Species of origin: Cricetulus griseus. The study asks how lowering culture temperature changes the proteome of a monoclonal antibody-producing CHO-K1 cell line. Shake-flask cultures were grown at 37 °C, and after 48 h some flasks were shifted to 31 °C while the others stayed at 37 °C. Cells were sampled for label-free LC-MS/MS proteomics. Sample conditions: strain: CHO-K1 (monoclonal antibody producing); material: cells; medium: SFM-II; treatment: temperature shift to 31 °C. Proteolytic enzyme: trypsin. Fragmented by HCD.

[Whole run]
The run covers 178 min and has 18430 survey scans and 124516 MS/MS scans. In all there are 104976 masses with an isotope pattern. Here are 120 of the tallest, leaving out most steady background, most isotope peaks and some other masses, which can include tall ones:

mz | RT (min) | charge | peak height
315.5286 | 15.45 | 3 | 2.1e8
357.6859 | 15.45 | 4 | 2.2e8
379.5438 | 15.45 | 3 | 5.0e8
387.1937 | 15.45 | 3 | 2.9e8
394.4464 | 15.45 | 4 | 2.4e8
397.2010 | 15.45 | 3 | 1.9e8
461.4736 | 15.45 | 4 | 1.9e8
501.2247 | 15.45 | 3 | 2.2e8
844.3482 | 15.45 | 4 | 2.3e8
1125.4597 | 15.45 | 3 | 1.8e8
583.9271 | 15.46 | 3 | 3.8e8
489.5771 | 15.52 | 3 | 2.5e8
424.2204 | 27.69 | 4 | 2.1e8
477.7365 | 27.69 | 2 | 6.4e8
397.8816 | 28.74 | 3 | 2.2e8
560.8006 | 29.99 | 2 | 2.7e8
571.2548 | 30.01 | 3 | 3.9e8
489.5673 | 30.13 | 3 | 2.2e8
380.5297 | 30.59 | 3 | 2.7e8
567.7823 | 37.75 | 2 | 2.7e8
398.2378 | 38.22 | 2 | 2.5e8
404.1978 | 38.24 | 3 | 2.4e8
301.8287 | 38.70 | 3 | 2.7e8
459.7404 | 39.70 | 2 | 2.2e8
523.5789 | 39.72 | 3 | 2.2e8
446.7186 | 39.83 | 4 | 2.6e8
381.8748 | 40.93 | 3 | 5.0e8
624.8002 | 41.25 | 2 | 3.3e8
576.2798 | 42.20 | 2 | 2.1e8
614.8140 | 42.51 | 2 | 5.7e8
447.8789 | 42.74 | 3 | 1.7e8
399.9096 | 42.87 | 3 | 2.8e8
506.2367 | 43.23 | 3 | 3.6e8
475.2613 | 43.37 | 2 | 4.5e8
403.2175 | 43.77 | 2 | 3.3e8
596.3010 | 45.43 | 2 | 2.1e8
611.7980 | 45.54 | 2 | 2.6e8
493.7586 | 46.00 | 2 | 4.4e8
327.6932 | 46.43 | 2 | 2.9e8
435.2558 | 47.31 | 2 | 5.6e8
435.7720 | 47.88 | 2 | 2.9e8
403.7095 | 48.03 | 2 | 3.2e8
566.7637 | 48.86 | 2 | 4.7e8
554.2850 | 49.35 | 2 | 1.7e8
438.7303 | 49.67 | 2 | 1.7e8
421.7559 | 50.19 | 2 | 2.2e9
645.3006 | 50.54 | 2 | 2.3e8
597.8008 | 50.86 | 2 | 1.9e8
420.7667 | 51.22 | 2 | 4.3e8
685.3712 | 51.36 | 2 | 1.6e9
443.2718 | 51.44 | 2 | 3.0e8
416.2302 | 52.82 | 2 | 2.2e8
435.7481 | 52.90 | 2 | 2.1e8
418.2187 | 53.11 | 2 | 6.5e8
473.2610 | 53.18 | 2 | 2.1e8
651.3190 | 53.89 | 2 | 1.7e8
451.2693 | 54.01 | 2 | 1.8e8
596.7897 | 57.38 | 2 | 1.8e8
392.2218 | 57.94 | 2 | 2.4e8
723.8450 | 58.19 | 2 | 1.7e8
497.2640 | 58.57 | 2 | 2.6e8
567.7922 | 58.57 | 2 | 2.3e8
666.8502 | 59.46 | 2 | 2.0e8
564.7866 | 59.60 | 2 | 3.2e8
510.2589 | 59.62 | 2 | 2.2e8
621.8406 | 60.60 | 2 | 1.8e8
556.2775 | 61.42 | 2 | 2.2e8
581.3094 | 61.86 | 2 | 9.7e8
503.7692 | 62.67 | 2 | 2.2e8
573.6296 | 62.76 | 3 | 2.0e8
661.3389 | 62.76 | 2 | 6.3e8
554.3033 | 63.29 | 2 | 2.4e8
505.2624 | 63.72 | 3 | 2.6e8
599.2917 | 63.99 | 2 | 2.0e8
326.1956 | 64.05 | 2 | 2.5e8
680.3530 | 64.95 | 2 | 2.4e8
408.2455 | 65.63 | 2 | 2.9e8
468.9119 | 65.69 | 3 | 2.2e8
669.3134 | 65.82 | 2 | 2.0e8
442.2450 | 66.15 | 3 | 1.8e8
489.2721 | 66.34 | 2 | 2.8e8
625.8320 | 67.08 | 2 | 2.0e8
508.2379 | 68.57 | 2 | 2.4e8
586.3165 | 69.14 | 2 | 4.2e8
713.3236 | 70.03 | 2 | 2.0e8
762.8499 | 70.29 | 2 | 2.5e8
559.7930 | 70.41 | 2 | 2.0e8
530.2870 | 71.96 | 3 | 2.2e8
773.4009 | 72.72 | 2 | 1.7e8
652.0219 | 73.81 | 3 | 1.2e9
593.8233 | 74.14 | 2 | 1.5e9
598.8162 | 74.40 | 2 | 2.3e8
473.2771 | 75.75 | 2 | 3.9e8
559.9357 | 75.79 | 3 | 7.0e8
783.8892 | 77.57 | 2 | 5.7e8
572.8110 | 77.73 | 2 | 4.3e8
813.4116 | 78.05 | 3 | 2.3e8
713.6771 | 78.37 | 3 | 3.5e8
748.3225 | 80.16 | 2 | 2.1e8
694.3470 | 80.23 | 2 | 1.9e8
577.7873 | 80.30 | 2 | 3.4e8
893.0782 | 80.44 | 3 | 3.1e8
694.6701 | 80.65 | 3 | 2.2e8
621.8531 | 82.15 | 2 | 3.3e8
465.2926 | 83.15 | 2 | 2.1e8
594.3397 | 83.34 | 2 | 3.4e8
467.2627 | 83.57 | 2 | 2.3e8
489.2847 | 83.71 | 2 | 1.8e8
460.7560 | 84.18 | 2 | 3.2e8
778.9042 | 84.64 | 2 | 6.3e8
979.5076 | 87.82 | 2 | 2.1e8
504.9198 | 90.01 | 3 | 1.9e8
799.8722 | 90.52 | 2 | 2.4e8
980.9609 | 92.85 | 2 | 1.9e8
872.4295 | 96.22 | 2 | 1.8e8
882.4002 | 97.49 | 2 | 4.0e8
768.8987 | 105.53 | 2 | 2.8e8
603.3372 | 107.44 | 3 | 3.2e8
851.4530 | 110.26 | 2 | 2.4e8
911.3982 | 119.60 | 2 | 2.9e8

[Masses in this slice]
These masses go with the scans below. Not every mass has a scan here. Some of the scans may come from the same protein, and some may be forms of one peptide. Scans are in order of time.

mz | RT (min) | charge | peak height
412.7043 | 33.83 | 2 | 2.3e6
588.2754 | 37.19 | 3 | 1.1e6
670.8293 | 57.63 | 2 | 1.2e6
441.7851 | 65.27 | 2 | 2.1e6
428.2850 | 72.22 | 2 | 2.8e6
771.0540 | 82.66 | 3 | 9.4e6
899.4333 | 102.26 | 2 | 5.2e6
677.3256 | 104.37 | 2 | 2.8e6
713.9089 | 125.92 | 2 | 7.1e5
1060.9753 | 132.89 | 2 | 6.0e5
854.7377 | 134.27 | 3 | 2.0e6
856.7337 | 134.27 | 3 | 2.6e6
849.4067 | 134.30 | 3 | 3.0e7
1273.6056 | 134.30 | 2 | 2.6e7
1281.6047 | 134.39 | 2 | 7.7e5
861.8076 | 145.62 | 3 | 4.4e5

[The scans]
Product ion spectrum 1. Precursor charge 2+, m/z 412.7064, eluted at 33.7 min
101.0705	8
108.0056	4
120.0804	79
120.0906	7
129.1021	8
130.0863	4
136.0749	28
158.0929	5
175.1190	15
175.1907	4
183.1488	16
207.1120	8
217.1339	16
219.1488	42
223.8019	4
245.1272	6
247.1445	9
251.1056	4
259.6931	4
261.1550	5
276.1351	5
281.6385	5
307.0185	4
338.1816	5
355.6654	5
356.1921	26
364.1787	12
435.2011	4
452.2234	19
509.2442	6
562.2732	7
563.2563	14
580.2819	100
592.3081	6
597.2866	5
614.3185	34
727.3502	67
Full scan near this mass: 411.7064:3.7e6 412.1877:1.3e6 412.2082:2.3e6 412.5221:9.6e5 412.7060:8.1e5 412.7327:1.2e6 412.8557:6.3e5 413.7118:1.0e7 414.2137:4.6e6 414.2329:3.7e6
Matched peaks:
175.12 → y1 +R
338.18 → y2 +Y
452.22 → y4 +GG
509.24 → y5 +G
580.28 → y6 +A
727.35 → y7 +F
364.18 → y7^2
245.13 → b2 +PF
158.09 → y1-NH3
435.20 → y4-NH3
563.26 → y6-NH3
355.67 → y7-NH3^2
217.13 → a2
276.14 → internal-FAG
120.08 → immonium F
136.07 → immonium Y
Best match: PFAGGGYR (prob. 99%)
Protein: NSFL1 cofactor p47 (Nsfl1c, G3H6Y6)

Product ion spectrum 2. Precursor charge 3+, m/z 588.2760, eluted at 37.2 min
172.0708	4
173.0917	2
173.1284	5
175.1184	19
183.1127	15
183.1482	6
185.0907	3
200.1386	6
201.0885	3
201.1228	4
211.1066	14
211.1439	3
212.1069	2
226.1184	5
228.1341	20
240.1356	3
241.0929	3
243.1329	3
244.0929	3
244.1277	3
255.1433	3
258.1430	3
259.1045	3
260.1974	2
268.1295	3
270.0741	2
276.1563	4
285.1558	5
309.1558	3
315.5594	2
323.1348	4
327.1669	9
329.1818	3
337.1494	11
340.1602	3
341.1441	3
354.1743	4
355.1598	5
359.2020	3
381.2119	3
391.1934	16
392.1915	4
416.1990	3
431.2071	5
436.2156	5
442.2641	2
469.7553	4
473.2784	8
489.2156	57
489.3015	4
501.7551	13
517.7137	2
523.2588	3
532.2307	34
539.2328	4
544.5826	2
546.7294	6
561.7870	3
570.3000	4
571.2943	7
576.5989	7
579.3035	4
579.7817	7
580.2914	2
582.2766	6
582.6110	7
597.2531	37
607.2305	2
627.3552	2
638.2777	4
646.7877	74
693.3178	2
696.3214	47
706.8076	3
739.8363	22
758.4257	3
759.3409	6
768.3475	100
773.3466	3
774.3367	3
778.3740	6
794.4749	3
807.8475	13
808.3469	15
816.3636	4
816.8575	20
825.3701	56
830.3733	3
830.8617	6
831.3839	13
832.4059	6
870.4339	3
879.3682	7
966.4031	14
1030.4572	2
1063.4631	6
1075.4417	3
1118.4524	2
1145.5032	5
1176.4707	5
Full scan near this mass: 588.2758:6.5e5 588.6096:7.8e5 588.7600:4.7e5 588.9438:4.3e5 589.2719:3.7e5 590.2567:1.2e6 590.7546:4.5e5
Matched peaks:
175.12 → y1 +R
391.19 → y3 +SE
489.22 → y8^2
546.73 → y9^2 +D
597.25 → y10^2 +T
646.79 → y11^2 +V
696.32 → y12^2 +V
739.84 → y13^2 +S
768.35 → y14^2 +G
825.37 → y15^2 +N
228.13 → b2 +LN
285.16 → b3 +G
773.35 → y6-H2O
774.34 → y6-NH3
1176.47 → y10-NH3
638.28 → y11-NH3^2
759.34 → y14-H2O^2
816.36 → y15-H2O^2
816.86 → y15-NH3^2
211.11 → b2-NH3
268.13 → b3-NH3
354.17 → b4-H2O
355.16 → b4-NH3
200.14 → a2
582.28 → precursor-H2O^3
172.07 → internal-NG
173.13 → internal-VT-CO
183.11 → internal-VT-H2O
201.12 → internal-VT
226.12 → internal-GSV-H2O
241.09 → internal-NGS-H2O
244.13 → internal-GSV
259.10 → internal-NGS
582.61 → precursor-H2O^3 iso1
Best match: LNGSVVTDGEREDSER (prob. 99%)
Protein: Alpha-tectorin (LOC100753259, A0A9J7FTD6)

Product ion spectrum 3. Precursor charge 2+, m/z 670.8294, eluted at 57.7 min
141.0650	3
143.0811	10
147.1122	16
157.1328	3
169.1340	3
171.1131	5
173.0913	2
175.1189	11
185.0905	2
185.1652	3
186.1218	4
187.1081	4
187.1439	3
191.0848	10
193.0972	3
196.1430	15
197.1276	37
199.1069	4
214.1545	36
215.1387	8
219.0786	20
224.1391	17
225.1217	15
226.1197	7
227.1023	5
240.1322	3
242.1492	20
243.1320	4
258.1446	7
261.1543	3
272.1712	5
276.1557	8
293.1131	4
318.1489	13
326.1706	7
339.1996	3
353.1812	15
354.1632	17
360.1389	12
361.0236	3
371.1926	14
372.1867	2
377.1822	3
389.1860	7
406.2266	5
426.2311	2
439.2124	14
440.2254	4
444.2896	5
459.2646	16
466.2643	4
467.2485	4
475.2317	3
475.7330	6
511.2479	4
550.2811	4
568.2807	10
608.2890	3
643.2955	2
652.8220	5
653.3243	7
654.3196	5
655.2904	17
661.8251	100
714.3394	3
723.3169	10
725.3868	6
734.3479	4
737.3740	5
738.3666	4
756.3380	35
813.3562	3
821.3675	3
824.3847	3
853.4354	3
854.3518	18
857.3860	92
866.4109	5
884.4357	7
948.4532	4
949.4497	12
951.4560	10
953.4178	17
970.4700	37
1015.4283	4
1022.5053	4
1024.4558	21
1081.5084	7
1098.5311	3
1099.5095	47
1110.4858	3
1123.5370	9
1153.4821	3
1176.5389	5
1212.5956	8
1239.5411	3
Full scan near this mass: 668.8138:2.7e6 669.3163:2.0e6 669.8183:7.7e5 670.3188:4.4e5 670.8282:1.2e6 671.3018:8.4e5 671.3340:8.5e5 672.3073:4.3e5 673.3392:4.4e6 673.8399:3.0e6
Matched peaks:
147.11 → y1 +K
276.16 → y2 +E
439.21 → y3 +Y
655.29 → y5 +SE
756.34 → y6 +T
857.39 → y7 +T
970.47 → y8 +I
1099.51 → y9 +E
1212.60 → y10 +L
242.15 → b2 +QL
371.19 → b3 +E
258.14 → y2-H2O
1081.51 → y9-H2O
224.14 → b2-H2O
225.12 → b2-NH3
353.18 → b3-H2O
354.16 → b3-NH3
466.26 → b4-H2O
467.25 → b4-NH3
884.44 → b8-H2O
1176.54 → b10-H2O
214.15 → a2
661.83 → precursor-H2O^2
187.14 → internal-IT-CO
197.13 → internal-IT-H2O
215.14 → internal-IT
243.13 → internal-LE
293.11 → internal-EY
Best match: QLEITTSEYEK (prob. 99%)
Protein: 60 kDa heat shock protein, mitochondrial (HSPD1, P18687)

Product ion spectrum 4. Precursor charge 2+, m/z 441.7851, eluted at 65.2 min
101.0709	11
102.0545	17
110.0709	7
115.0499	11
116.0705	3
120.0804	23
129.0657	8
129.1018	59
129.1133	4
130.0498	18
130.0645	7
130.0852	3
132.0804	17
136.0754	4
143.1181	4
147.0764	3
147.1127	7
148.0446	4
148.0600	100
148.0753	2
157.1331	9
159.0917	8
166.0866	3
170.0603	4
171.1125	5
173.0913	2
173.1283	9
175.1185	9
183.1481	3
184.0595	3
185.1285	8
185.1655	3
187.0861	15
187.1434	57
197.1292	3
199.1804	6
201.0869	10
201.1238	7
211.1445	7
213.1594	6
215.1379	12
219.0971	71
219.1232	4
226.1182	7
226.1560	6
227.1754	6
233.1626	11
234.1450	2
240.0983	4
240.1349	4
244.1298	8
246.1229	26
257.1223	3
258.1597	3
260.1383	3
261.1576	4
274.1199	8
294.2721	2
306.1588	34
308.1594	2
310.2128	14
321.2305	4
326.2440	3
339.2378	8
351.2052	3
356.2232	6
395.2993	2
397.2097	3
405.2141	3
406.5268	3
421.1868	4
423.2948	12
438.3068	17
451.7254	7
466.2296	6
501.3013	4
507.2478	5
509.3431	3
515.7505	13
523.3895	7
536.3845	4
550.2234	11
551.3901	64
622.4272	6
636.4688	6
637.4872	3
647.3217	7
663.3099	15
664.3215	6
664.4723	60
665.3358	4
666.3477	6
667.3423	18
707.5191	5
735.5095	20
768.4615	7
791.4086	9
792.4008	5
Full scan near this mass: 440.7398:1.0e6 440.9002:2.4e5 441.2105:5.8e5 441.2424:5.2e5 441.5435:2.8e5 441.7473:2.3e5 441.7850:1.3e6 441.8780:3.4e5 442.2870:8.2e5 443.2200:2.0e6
Matched peaks:
148.06 → y1 +E
219.10 → y2 +A
226.16 → b2 +KP
339.24 → b3 +L
438.31 → b4 +V
551.39 → b5 +I
664.47 → b6 +I
735.51 → b7 +A
130.05 → y1-H2O
201.09 → y2-H2O
321.23 → b3-H2O
211.14 → b4-NH3^2
707.52 → a7
310.21 → internal-PLV
326.24 → internal-LVI
423.29 → internal-PLVI
102.05 → immonium E
Best match: KPLVIIAE (prob. 99%)
Protein: 60 kDa heat shock protein, mitochondrial (HSPD1, P18687)

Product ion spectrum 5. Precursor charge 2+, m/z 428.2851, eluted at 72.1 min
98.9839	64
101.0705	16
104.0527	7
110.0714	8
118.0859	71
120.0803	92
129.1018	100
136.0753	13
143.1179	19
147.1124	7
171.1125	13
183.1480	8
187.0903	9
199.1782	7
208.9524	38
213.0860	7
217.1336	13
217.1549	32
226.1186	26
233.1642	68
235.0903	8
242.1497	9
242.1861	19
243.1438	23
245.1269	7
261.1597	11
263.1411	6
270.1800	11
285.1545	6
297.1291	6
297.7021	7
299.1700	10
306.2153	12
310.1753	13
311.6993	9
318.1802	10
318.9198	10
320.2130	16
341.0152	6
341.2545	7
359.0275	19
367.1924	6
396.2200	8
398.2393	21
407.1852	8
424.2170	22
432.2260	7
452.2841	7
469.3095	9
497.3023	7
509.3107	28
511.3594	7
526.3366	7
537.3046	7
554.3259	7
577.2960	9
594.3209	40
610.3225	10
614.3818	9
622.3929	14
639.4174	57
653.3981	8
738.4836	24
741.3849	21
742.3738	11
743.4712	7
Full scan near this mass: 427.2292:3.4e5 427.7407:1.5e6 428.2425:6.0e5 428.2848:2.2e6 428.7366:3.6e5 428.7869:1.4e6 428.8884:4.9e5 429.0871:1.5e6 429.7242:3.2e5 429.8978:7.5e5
Matched peaks:
118.09 → y1 +V
217.15 → y2 +V
614.38 → y6
242.19 → b2 +LK
341.25 → b3 +V
511.36 → b5 +GL
639.42 → b6 +Q
320.21 → b6^2
738.48 → b7 +V
622.39 → b6-NH3
311.70 → b6-NH3^2
270.18 → internal-VGL
299.17 → internal-GLQ
398.24 → internal-VGLQ
101.07 → immonium Q
Best match: LKVGLQVV (prob. 95%)
Protein: 60 kDa heat shock protein, mitochondrial (HSPD1, P18687)

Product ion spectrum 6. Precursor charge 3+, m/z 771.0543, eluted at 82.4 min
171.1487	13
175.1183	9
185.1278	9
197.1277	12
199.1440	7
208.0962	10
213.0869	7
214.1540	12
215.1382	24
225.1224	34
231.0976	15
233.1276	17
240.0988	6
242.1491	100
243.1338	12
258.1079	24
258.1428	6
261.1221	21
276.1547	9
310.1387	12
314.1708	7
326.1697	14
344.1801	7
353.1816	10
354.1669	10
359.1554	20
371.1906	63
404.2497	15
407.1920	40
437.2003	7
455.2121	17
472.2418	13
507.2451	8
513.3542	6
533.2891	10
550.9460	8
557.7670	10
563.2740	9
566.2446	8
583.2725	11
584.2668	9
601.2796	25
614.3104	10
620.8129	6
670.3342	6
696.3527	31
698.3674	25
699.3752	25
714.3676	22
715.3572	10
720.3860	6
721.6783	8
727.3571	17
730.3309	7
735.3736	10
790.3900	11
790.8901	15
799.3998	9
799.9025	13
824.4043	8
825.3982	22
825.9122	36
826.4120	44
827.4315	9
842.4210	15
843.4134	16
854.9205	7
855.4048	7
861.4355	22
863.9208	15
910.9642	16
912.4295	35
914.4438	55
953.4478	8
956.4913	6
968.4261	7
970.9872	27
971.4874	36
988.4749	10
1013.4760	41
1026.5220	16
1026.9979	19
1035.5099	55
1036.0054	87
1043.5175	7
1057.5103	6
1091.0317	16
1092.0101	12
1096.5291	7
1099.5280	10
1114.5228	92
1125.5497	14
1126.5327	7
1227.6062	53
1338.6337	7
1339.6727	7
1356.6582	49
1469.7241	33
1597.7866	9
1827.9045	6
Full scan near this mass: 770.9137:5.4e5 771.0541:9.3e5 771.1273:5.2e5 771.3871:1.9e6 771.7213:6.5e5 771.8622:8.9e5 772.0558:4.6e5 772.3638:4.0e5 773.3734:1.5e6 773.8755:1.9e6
Matched peaks:
276.15 → y2 +EK
404.25 → y3 +K
533.29 → y4 +E
696.35 → y5 +Y
825.40 → y6 +E
912.43 → y7 +S
1013.48 → y8 +T
507.25 → y8^2
1114.52 → y9 +T
557.77 → y9^2
1227.61 → y10 +I
614.31 → y10^2
1356.66 → y11 +E
1469.72 → y12 +L
735.37 → y12^2
1597.79 → y13 +Q
799.40 → y13^2
863.92 → y14^2 +E
1827.90 → y15 +T
914.44 → y15^2
970.99 → y16^2 +I
1035.51 → y17^2 +E
1099.53 → y18^2 +Q
242.15 → b2 +IQ
371.19 → b3 +E
714.37 → b6 +ITE
842.42 → b7 +Q
258.14 → y2-H2O
1096.53 → y9-H2O
1338.63 → y11-H2O
790.39 → y13-H2O^2
790.89 → y13-NH3^2
854.92 → y14-H2O^2
855.40 → y14-NH3^2
1027.00 → y17-NH3^2
1091.03 → y18-NH3^2
225.12 → b2-NH3
353.18 → b3-H2O
354.17 → b3-NH3
824.40 → b7-H2O
214.15 → a2
197.13 → internal-IT-H2O
213.09 → internal-TE-H2O
215.14 → internal-IT
231.10 → internal-TE
240.10 → internal-QE-H2O
243.13 → internal-EI
258.11 → internal-QE
326.17 → internal-EIT-H2O
344.18 → internal-EIT
359.16 → internal-TEQ
472.24 → internal-QEIT
799.90 → y13^2 iso1
971.49 → y16^2 iso1
1036.01 → y17^2 iso1
Best match: IQEITEQLEITTSEYEKEK (prob. 99%)
Protein: 60 kDa heat shock protein, mitochondrial (HSPD1, P18687)

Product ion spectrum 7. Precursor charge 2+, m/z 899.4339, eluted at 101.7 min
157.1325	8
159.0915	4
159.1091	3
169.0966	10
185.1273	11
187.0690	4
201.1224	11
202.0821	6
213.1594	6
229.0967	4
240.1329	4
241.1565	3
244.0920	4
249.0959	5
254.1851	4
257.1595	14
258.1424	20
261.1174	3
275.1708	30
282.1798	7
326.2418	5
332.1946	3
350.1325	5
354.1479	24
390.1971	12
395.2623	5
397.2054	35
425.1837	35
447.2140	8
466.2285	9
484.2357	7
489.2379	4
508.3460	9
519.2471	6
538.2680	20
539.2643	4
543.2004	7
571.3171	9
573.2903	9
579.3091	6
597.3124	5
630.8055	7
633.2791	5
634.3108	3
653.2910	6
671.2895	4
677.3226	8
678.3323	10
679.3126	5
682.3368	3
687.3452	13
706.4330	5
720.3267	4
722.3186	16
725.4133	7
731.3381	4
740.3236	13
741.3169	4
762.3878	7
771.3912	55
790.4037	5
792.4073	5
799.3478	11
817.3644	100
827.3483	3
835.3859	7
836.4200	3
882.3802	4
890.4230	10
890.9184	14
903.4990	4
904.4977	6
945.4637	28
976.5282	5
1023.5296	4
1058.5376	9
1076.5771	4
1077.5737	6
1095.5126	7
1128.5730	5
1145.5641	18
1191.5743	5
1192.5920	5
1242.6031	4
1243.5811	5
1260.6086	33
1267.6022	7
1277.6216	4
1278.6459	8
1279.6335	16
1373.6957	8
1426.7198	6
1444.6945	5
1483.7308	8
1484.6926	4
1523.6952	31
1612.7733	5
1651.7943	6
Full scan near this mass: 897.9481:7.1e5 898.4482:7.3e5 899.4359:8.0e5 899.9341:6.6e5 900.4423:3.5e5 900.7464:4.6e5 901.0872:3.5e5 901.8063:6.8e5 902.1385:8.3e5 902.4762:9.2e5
Matched peaks:
275.17 → y2 +QK
390.20 → y3 +D
519.25 → y4 +E
633.28 → y5 +N
720.33 → y6 +S
817.36 → y7 +P
945.46 → y8 +K
1058.54 → y9 +L
1145.56 → y10 +S
573.29 → y10^2
1260.61 → y11 +D
630.81 → y11^2
1373.70 → y12 +L
687.35 → y12^2
771.39 → y14^2 +PA
354.15 → b3 +C(+39.99)IP
425.18 → b4 +A
538.27 → b5 +L
653.29 → b6 +D
740.32 → b7 +S
1279.63 → b12
1523.70 → b14 +ED
257.16 → y2-H2O
258.14 → y2-NH3
799.35 → y7-H2O
1242.60 → y11-H2O
1243.58 → y11-NH3
678.33 → y12-H2O^2
1426.72 → y13-H2O
762.39 → y14-H2O^2
722.32 → b7-H2O
835.39 → b8-H2O
229.10 → a2
890.42 → precursor-H2O^2
890.92 → precursor-NH3^2
157.13 → internal-AL-CO
169.10 → internal-PA
185.13 → internal-AL
201.12 → internal-SL
202.08 → internal-SN
244.09 → internal-NE
282.18 → internal-IPA
395.26 → internal-IPAL
397.21 → internal-PALD
484.24 → internal-PALDS
543.20 → internal-PSNED
Best match: C(+39.99)IPALDSLKPSNEDQK (prob. 75%)
Protein: 60 kDa heat shock protein, mitochondrial (HSPD1, P18687), if the peptide is right

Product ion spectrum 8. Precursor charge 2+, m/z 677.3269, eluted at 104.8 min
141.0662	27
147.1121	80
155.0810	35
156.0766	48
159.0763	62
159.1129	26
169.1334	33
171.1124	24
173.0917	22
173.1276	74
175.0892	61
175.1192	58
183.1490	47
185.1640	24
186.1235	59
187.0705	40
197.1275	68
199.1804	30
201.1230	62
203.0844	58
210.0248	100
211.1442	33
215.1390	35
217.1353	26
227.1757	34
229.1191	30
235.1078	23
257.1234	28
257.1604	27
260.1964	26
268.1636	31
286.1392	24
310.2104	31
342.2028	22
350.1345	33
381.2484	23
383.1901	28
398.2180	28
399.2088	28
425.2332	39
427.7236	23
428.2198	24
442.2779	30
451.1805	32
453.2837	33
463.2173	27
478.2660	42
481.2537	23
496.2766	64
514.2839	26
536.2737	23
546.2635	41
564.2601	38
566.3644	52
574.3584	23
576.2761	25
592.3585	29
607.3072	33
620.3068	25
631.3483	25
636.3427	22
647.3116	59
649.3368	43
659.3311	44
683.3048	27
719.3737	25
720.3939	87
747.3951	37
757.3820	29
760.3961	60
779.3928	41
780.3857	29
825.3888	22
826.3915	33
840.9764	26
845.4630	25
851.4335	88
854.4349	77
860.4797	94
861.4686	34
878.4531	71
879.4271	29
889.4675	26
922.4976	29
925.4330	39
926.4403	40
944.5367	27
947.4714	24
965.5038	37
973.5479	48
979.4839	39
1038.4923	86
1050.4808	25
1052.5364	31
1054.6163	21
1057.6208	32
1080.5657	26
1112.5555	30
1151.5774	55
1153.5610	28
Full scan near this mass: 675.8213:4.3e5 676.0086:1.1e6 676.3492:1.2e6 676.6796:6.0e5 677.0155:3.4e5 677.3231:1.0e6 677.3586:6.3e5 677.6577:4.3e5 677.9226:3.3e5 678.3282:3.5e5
Matched peaks:
147.11 → y1 +K
620.31 → y5
719.37 → y6 +V
1038.49 → y9 +GDF
1151.58 → y10 +L
203.08 → b2 +AM
175.09 → a2
Best match: AMLGDFVNMVEK (prob. 65%)
Protein: 60 kDa heat shock protein, mitochondrial (HSPD1, P18687), if the peptide is right

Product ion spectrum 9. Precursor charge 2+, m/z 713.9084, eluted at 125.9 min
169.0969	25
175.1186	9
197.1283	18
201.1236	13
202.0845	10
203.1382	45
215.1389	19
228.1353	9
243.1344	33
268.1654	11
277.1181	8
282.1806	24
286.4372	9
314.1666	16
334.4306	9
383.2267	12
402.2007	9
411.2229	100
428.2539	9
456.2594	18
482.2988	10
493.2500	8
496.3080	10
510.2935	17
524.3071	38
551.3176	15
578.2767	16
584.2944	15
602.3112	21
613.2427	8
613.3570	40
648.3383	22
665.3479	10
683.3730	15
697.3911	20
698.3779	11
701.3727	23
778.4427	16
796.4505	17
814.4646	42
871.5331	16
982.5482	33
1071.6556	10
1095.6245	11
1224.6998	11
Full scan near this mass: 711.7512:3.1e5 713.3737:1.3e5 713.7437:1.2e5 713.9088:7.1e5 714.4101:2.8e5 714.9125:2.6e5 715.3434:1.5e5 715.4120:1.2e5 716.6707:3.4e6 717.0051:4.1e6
Matched peaks:
203.14 → y2 +IA
613.36 → y6
201.12 → b2 +IS
602.31 → b6
814.46 → b8 +IV
982.55 → b10 +PA
1095.62 → b11 +L
1224.70 → b12 +E
314.17 → y3-H2O
584.29 → b6-H2O
697.39 → b7-H2O
698.38 → b7-NH3
796.45 → b8-H2O
268.17 → internal-VPA
282.18 → internal-PAL
411.22 → internal-PALE
524.31 → internal-PALEI
Best match: ISSVQSIVPALEIA (prob. 90%)
Protein: 60 kDa heat shock protein, mitochondrial (HSPD1, P18687)

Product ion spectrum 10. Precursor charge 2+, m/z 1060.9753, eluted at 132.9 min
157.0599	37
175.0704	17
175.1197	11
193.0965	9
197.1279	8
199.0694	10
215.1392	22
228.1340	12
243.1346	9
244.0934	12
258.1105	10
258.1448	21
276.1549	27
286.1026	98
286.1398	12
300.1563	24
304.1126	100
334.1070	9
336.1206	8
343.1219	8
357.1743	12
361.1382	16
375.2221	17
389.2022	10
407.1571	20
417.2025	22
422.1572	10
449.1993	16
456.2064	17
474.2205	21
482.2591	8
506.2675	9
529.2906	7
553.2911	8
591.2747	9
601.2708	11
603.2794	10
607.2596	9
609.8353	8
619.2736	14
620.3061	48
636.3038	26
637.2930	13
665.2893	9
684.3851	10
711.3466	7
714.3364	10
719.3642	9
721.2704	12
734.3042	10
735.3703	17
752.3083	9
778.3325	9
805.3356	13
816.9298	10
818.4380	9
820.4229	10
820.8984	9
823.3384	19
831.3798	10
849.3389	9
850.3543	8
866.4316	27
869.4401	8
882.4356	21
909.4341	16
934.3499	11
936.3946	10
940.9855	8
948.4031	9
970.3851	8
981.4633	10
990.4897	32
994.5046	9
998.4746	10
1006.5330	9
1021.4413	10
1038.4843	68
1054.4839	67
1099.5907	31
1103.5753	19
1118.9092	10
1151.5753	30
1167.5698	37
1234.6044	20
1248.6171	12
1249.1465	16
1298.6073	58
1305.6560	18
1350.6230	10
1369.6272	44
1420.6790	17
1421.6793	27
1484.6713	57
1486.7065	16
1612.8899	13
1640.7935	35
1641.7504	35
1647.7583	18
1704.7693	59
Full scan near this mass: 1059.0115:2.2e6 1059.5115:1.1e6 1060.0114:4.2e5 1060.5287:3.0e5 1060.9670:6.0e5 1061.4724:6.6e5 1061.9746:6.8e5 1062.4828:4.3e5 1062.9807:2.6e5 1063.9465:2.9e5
Matched peaks:
276.15 → y2 +EK
375.22 → y3 +V
506.27 → y4 +M
620.31 → y5 +N
719.36 → y6 +V
866.43 → y7 +F
981.46 → y8 +D
1038.48 → y9 +G
1151.58 → y10 +L
1298.61 → y11 +M(+15.99)
1369.63 → y12 +A
1484.67 → y13 +D
1647.76 → y14 +Y
1704.77 → y15 +G
909.43 → y16^2 +I
175.07 → b2 +SS
304.11 → b3 +E
417.20 → b4 +I
474.22 → b5 +G
637.29 → b6 +Y
752.31 → b7 +D
823.34 → b8 +A
970.39 → b9 +M(+15.99)
258.14 → y2-H2O
603.28 → y5-NH3
1234.60 → y11-CH4SO
1305.66 → y12-CH4SO
1420.68 → y13-CH4SO
157.06 → b2-H2O
286.10 → b3-H2O
456.21 → b5-H2O
619.27 → b6-H2O
734.30 → b7-H2O
805.34 → b8-H2O
389.20 → a4
215.14 → internal-EI-CO
243.13 → internal-EI
286.14 → internal-LGD
300.16 → internal-EIG
334.11 → internal-DAM(+15.99)
336.12 → internal-GYD
407.16 → internal-GYDA
449.20 → internal-IGYD
1421.68 → y13-CH4SO iso1
Best match: SSEIGYDAM(+15.99)LGDFVNMVEK (prob. 98%)
Protein: 60 kDa heat shock protein, mitochondrial (HSPD1, P18687)

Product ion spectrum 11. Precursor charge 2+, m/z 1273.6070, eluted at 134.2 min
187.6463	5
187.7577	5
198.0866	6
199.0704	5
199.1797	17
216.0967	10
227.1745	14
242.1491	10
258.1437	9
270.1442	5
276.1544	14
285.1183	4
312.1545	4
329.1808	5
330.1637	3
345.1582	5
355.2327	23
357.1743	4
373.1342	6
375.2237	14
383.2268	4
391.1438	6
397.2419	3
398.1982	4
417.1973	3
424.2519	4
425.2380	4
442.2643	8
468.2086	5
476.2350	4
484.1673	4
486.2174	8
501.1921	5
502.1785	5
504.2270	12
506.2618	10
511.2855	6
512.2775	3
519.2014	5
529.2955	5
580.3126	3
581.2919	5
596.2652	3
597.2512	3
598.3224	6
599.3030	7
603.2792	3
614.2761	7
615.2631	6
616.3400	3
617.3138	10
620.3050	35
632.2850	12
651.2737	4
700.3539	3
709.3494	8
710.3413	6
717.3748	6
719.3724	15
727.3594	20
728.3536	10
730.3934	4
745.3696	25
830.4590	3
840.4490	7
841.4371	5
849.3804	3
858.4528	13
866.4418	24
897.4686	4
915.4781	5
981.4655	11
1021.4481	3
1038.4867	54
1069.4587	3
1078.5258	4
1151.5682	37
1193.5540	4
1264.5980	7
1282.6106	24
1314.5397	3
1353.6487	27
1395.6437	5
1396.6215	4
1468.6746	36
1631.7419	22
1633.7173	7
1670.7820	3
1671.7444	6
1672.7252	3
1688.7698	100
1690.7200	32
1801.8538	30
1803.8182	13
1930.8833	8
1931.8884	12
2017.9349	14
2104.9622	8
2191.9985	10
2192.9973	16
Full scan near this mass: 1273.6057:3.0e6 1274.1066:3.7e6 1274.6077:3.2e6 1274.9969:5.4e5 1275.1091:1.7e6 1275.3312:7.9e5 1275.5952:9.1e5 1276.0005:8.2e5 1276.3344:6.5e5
Relative to scan 10, the neutral mass is about 425.26 Da heavier. The peaks in common include that scan's y3, y4, y5, y6, y7, y8, y9 and y10. Moved by the same mass: that scan's b9 to 1395.64 (b13 here).
Matched peaks:
276.15 → y2 +EK
375.22 → y3 +V
506.26 → y4 +M
620.31 → y5 +N
719.37 → y6 +V
866.44 → y7 +F
981.47 → y8 +D
1038.49 → y9 +G
1151.57 → y10 +L
1282.61 → y11 +M
1353.65 → y12 +A
1468.67 → y13 +D
1631.74 → y14 +Y
1688.77 → y15 +G
1801.85 → y16 +I
1930.88 → y17 +E
2017.93 → y18 +S
2104.96 → y19 +S
2192.00 → y20 +S
227.17 → b2 +IL
355.23 → b3 +Q
442.26 → b4 +S
529.30 → b5 +S
745.37 → b7 +SE
858.45 → b8 +I
915.48 → b9 +G
1078.53 → b10 +Y
1193.55 → b11 +D
1264.60 → b12 +A
1395.64 → b13 +M
258.14 → y2-H2O
603.28 → y5-NH3
1671.74 → y15-NH3
424.25 → b4-H2O
425.24 → b4-NH3
511.29 → b5-H2O
598.32 → b6-H2O
599.30 → b6-NH3
727.36 → b7-H2O
840.45 → b8-H2O
897.47 → b9-H2O
199.18 → a2
717.37 → a7
830.46 → a8
198.09 → internal-QS-H2O
216.10 → internal-QS
242.15 → internal-LQ
312.15 → internal-SEI-H2O
329.18 → internal-LQS
330.16 → internal-SEI
345.16 → internal-VNM
391.14 → internal-SSSE
417.20 → internal-SSEI
1931.89 → y17 iso1
2193.00 → y20 iso1
Best match: ILQSSSEIGYDAMLGDFVNMVEK (prob. 99%)
Protein: 60 kDa heat shock protein, mitochondrial (HSPD1, P18687)

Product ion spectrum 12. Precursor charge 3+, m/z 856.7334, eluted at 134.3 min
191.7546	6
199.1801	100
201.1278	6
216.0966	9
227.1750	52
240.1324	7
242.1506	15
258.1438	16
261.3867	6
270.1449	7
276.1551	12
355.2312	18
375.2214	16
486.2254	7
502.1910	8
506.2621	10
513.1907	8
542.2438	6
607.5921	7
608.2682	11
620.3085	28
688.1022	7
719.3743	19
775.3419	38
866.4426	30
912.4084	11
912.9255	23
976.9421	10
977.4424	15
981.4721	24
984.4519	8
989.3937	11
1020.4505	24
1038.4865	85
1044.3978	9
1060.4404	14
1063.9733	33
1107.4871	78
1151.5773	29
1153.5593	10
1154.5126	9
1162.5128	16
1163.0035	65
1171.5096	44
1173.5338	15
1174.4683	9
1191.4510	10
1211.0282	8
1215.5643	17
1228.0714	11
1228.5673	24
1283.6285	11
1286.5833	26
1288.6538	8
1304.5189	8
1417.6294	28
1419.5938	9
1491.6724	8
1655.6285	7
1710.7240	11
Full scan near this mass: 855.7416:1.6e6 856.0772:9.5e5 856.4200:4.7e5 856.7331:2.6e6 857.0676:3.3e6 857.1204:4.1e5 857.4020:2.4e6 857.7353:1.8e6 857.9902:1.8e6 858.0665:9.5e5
Relative to scan 11, this peptide measures about 21.98 Da heavier. The peaks in common include that scan's y3, y4, y5, y6, y7, y8, y9 and y10. Moved by the same mass: that scan's b12 to 1286.58, b13 to 1417.63, y15 to 1710.72.
Matched peaks:
276.16 → y2 +EK
375.22 → y3 +V
506.26 → y4 +M
620.31 → y5 +N
719.37 → y6 +V
866.44 → y7 +F
981.47 → y8 +D
1038.49 → y9 +G
1151.58 → y10 +L
1710.72 → y15
912.41 → y16^2 +I
976.94 → y17^2 +E
1020.45 → y18^2 +S
1063.97 → y19^2 +S
1107.49 → y20^2 +S
1171.51 → y21^2 +Q
1228.07 → y22^2 +L
227.18 → b2 +IL
355.23 → b3 +Q
1215.56 → b11
1286.58 → b12 +A
1417.63 → b13 +M
258.14 → y2-H2O
1162.51 → y21-H2O^2
1163.00 → y21-NH3^2
199.18 → a2
216.10 → internal-QS
242.15 → internal-LQ
977.44 → y17^2 iso1
1228.57 → y22^2 iso1
Best match: ILQSSSEIGYDAMLGDFVNMVEK + a sodium ion in place of a proton (+21.982 Da) (site open) (prob. 90%)
Protein: 60 kDa heat shock protein, mitochondrial (HSPD1, P18687)

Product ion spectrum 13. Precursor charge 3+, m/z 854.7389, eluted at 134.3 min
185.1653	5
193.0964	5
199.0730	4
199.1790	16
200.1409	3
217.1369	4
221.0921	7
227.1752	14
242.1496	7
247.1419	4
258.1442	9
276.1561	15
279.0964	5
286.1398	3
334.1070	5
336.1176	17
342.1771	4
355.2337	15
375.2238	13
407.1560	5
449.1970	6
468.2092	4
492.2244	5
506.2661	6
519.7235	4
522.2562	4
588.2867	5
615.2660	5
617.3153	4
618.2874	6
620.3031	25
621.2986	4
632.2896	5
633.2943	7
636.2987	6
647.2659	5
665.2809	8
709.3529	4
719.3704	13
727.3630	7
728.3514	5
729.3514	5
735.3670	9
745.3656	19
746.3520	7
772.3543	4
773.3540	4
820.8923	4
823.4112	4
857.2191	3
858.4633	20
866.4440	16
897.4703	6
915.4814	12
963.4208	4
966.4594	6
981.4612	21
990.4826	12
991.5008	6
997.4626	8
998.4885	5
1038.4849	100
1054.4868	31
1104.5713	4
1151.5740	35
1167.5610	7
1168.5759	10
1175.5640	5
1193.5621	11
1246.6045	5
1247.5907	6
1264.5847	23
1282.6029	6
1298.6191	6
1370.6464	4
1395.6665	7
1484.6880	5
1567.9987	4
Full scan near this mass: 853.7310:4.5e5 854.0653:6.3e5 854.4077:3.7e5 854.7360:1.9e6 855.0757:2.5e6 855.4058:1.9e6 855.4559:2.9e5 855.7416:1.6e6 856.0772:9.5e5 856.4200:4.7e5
Against scan 11, the neutral mass is about 16.00 Da heavier. The peaks in common include scan 11's y3, y4, y5, y6, y7, y8, y9 and y10. Moved by the same mass: scan 11's y11 to 1298.62, y13 to 1484.69.
Matched peaks:
276.16 → y2 +EK
375.22 → y3 +V
506.27 → y4 +M
620.30 → y5 +N
719.37 → y6 +V
866.44 → y7 +F
981.46 → y8 +D
1038.48 → y9 +G
1151.57 → y10 +L
1298.62 → y11 +M(+15.99)
1484.69 → y13 +DA
227.18 → b2 +IL
355.23 → b3 +Q
745.37 → b7
858.46 → b8 +I
915.48 → b9 +G
1193.56 → b11 +YD
1264.58 → b12 +A
258.14 → y2-H2O
727.36 → b7-H2O
728.35 → b7-NH3
897.47 → b9-H2O
1175.56 → b11-H2O
1246.60 → b12-H2O
1247.59 → b12-NH3
199.18 → a2
193.10 → internal-GY-CO
221.09 → internal-GY
242.15 → internal-LQ
247.14 → internal-FV
279.10 → internal-YD
286.14 → internal-LGD
334.11 → internal-DAM(+15.99)
336.12 → internal-GYD
407.16 → internal-GYDA
492.22 → internal-FVNM
Best match: ILQSSSEIGYDAM(+15.99)LGDFVNMVEK (prob. 98%)
Protein: 60 kDa heat shock protein, mitochondrial (HSPD1, P18687)

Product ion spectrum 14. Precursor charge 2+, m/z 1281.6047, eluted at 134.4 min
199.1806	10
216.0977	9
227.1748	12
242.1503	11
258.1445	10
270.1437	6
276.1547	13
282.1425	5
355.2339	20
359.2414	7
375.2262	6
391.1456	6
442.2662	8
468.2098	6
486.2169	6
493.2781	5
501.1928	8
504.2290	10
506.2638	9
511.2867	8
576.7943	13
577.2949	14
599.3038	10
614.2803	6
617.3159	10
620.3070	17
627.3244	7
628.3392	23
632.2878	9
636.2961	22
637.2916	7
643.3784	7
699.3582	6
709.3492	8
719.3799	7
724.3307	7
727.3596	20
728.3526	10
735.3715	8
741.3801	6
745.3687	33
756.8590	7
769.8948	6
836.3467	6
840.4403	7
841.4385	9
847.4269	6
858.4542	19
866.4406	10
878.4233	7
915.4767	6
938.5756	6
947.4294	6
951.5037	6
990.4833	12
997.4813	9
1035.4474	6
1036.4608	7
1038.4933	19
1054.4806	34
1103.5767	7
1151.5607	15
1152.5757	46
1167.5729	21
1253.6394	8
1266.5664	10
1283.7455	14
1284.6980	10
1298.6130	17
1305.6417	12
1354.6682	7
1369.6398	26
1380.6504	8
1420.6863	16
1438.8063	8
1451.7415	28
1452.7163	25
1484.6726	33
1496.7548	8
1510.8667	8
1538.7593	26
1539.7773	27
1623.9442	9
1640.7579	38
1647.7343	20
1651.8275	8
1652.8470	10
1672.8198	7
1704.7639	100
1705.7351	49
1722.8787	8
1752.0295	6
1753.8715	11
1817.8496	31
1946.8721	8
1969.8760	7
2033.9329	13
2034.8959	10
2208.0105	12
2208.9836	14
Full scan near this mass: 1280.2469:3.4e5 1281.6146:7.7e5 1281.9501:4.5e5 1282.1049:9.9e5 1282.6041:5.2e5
Same neutral mass as scan 13, in a different charge state and at about the same time. Recurring here: that scan's y4, y5, y6, y7, y9, y10, y11 and y13.
Matched peaks:
276.15 → y2 +EK
375.23 → y3 +V
506.26 → y4 +M
620.31 → y5 +N
719.38 → y6 +V
866.44 → y7 +F
1038.49 → y9 +GD
1151.56 → y10 +L
1298.61 → y11 +M(+15.99)
1369.64 → y12 +A
1484.67 → y13 +D
1647.73 → y14 +Y
1704.76 → y15 +G
1817.85 → y16 +I
1946.87 → y17 +E
2033.93 → y18 +S
227.17 → b2 +IL
355.23 → b3 +Q
442.27 → b4 +S
745.37 → b7 +SSE
858.45 → b8 +I
915.48 → b9 +G
258.14 → y2-H2O
1305.64 → y12-CH4SO
1640.76 → y15-CH4SO
511.29 → b5-H2O
599.30 → b6-NH3
727.36 → b7-H2O
728.35 → b7-NH3
840.44 → b8-H2O
841.44 → b8-NH3
199.18 → a2
391.15 → internal-SSSE
Best match: ILQSSSEIGYDAM(+15.99)LGDFVNMVEK (prob. 98%)
Protein: 60 kDa heat shock protein, mitochondrial (HSPD1, P18687)
Probably co-isolated: TLYEEAEEANDISQQVANLAISPTTPGPSWPGDALR/3 at m/z 1280.95, with y3 359.24, y6 628.34, y11 1152.58, y13 1354.67, y15 1538.76, y17 1722.88

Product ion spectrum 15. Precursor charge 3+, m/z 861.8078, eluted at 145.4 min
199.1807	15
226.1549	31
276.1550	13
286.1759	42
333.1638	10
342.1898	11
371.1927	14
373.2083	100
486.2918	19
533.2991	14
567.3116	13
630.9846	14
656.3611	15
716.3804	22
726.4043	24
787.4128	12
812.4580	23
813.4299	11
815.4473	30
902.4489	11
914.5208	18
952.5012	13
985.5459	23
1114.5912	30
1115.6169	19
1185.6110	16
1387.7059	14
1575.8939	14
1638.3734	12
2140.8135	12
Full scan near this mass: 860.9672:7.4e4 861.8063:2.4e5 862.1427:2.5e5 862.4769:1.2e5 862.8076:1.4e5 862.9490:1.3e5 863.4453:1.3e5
Matched peaks:
276.16 → y2 +KE
373.21 → y3 +P
486.29 → y4 +I
716.38 → y6 +TE
815.45 → y7 +V
914.52 → y8 +V
985.55 → y9 +A
1114.59 → y10 +E
286.18 → b3 +TAL
656.36 → b7
812.46 → b9 +GV
567.31 → b6-H2O
952.50 → b11-H2O
226.15 → internal-PK
371.19 → internal-LDAA
Best match: TALLDAAGVASLLTTAEAVVTEIPKE (prob. 90%)
Protein: 60 kDa heat shock protein, mitochondrial (HSPD1, P18687)

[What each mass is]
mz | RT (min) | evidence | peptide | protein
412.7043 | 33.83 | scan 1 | PFAGGGYR | Nsfl1c
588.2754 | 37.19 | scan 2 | LNGSVVTDGEREDSER | Alpha-tectorin (A0A9J7FTD6)
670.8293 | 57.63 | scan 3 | QLEITTSEYEK | HSPD1
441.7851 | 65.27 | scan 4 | KPLVIIAE | HSPD1
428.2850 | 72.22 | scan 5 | LKVGLQVV | HSPD1
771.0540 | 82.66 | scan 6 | IQEITEQLEITTSEYEKEK | HSPD1
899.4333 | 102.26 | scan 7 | C(+39.99)IPALDSLKPSNEDQK (uncertain) | HSPD1, if the peptide is right
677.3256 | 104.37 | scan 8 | AMLGDFVNMVEK (uncertain) | HSPD1, if the peptide is right
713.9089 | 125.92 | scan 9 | ISSVQSIVPALEIA | HSPD1
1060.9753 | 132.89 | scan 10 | SSEIGYDAM(+15.99)LGDFVNMVEK | HSPD1
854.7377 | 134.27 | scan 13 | ILQSSSEIGYDAM(+15.99)LGDFVNMVEK | HSPD1
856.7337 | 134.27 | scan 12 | ILQSSSEIGYDAMLGDFVNMVEK with a sodium ion in place of a proton (+21.982 Da); the site is not settled | HSPD1
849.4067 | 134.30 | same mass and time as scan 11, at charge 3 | ILQSSSEIGYDAMLGDFVNMVEK | HSPD1
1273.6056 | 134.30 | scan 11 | ILQSSSEIGYDAMLGDFVNMVEK | HSPD1
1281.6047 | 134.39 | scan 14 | ILQSSSEIGYDAM(+15.99)LGDFVNMVEK | HSPD1
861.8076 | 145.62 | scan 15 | TALLDAAGVASLLTTAEAVVTEIPKE | HSPD1

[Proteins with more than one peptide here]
- Scans 3, 4, 5, 6, 9, 10, 11, 12, 13, 14 and 15: 8 peptides of 60 kDa heat shock protein, mitochondrial (HSPD1, P18687). These scans cover residues 251-264, 269-276, 291-298, 371-389, 494-516 and 527-552 of its 573 residues. Scans 7 and 8 may belong here too.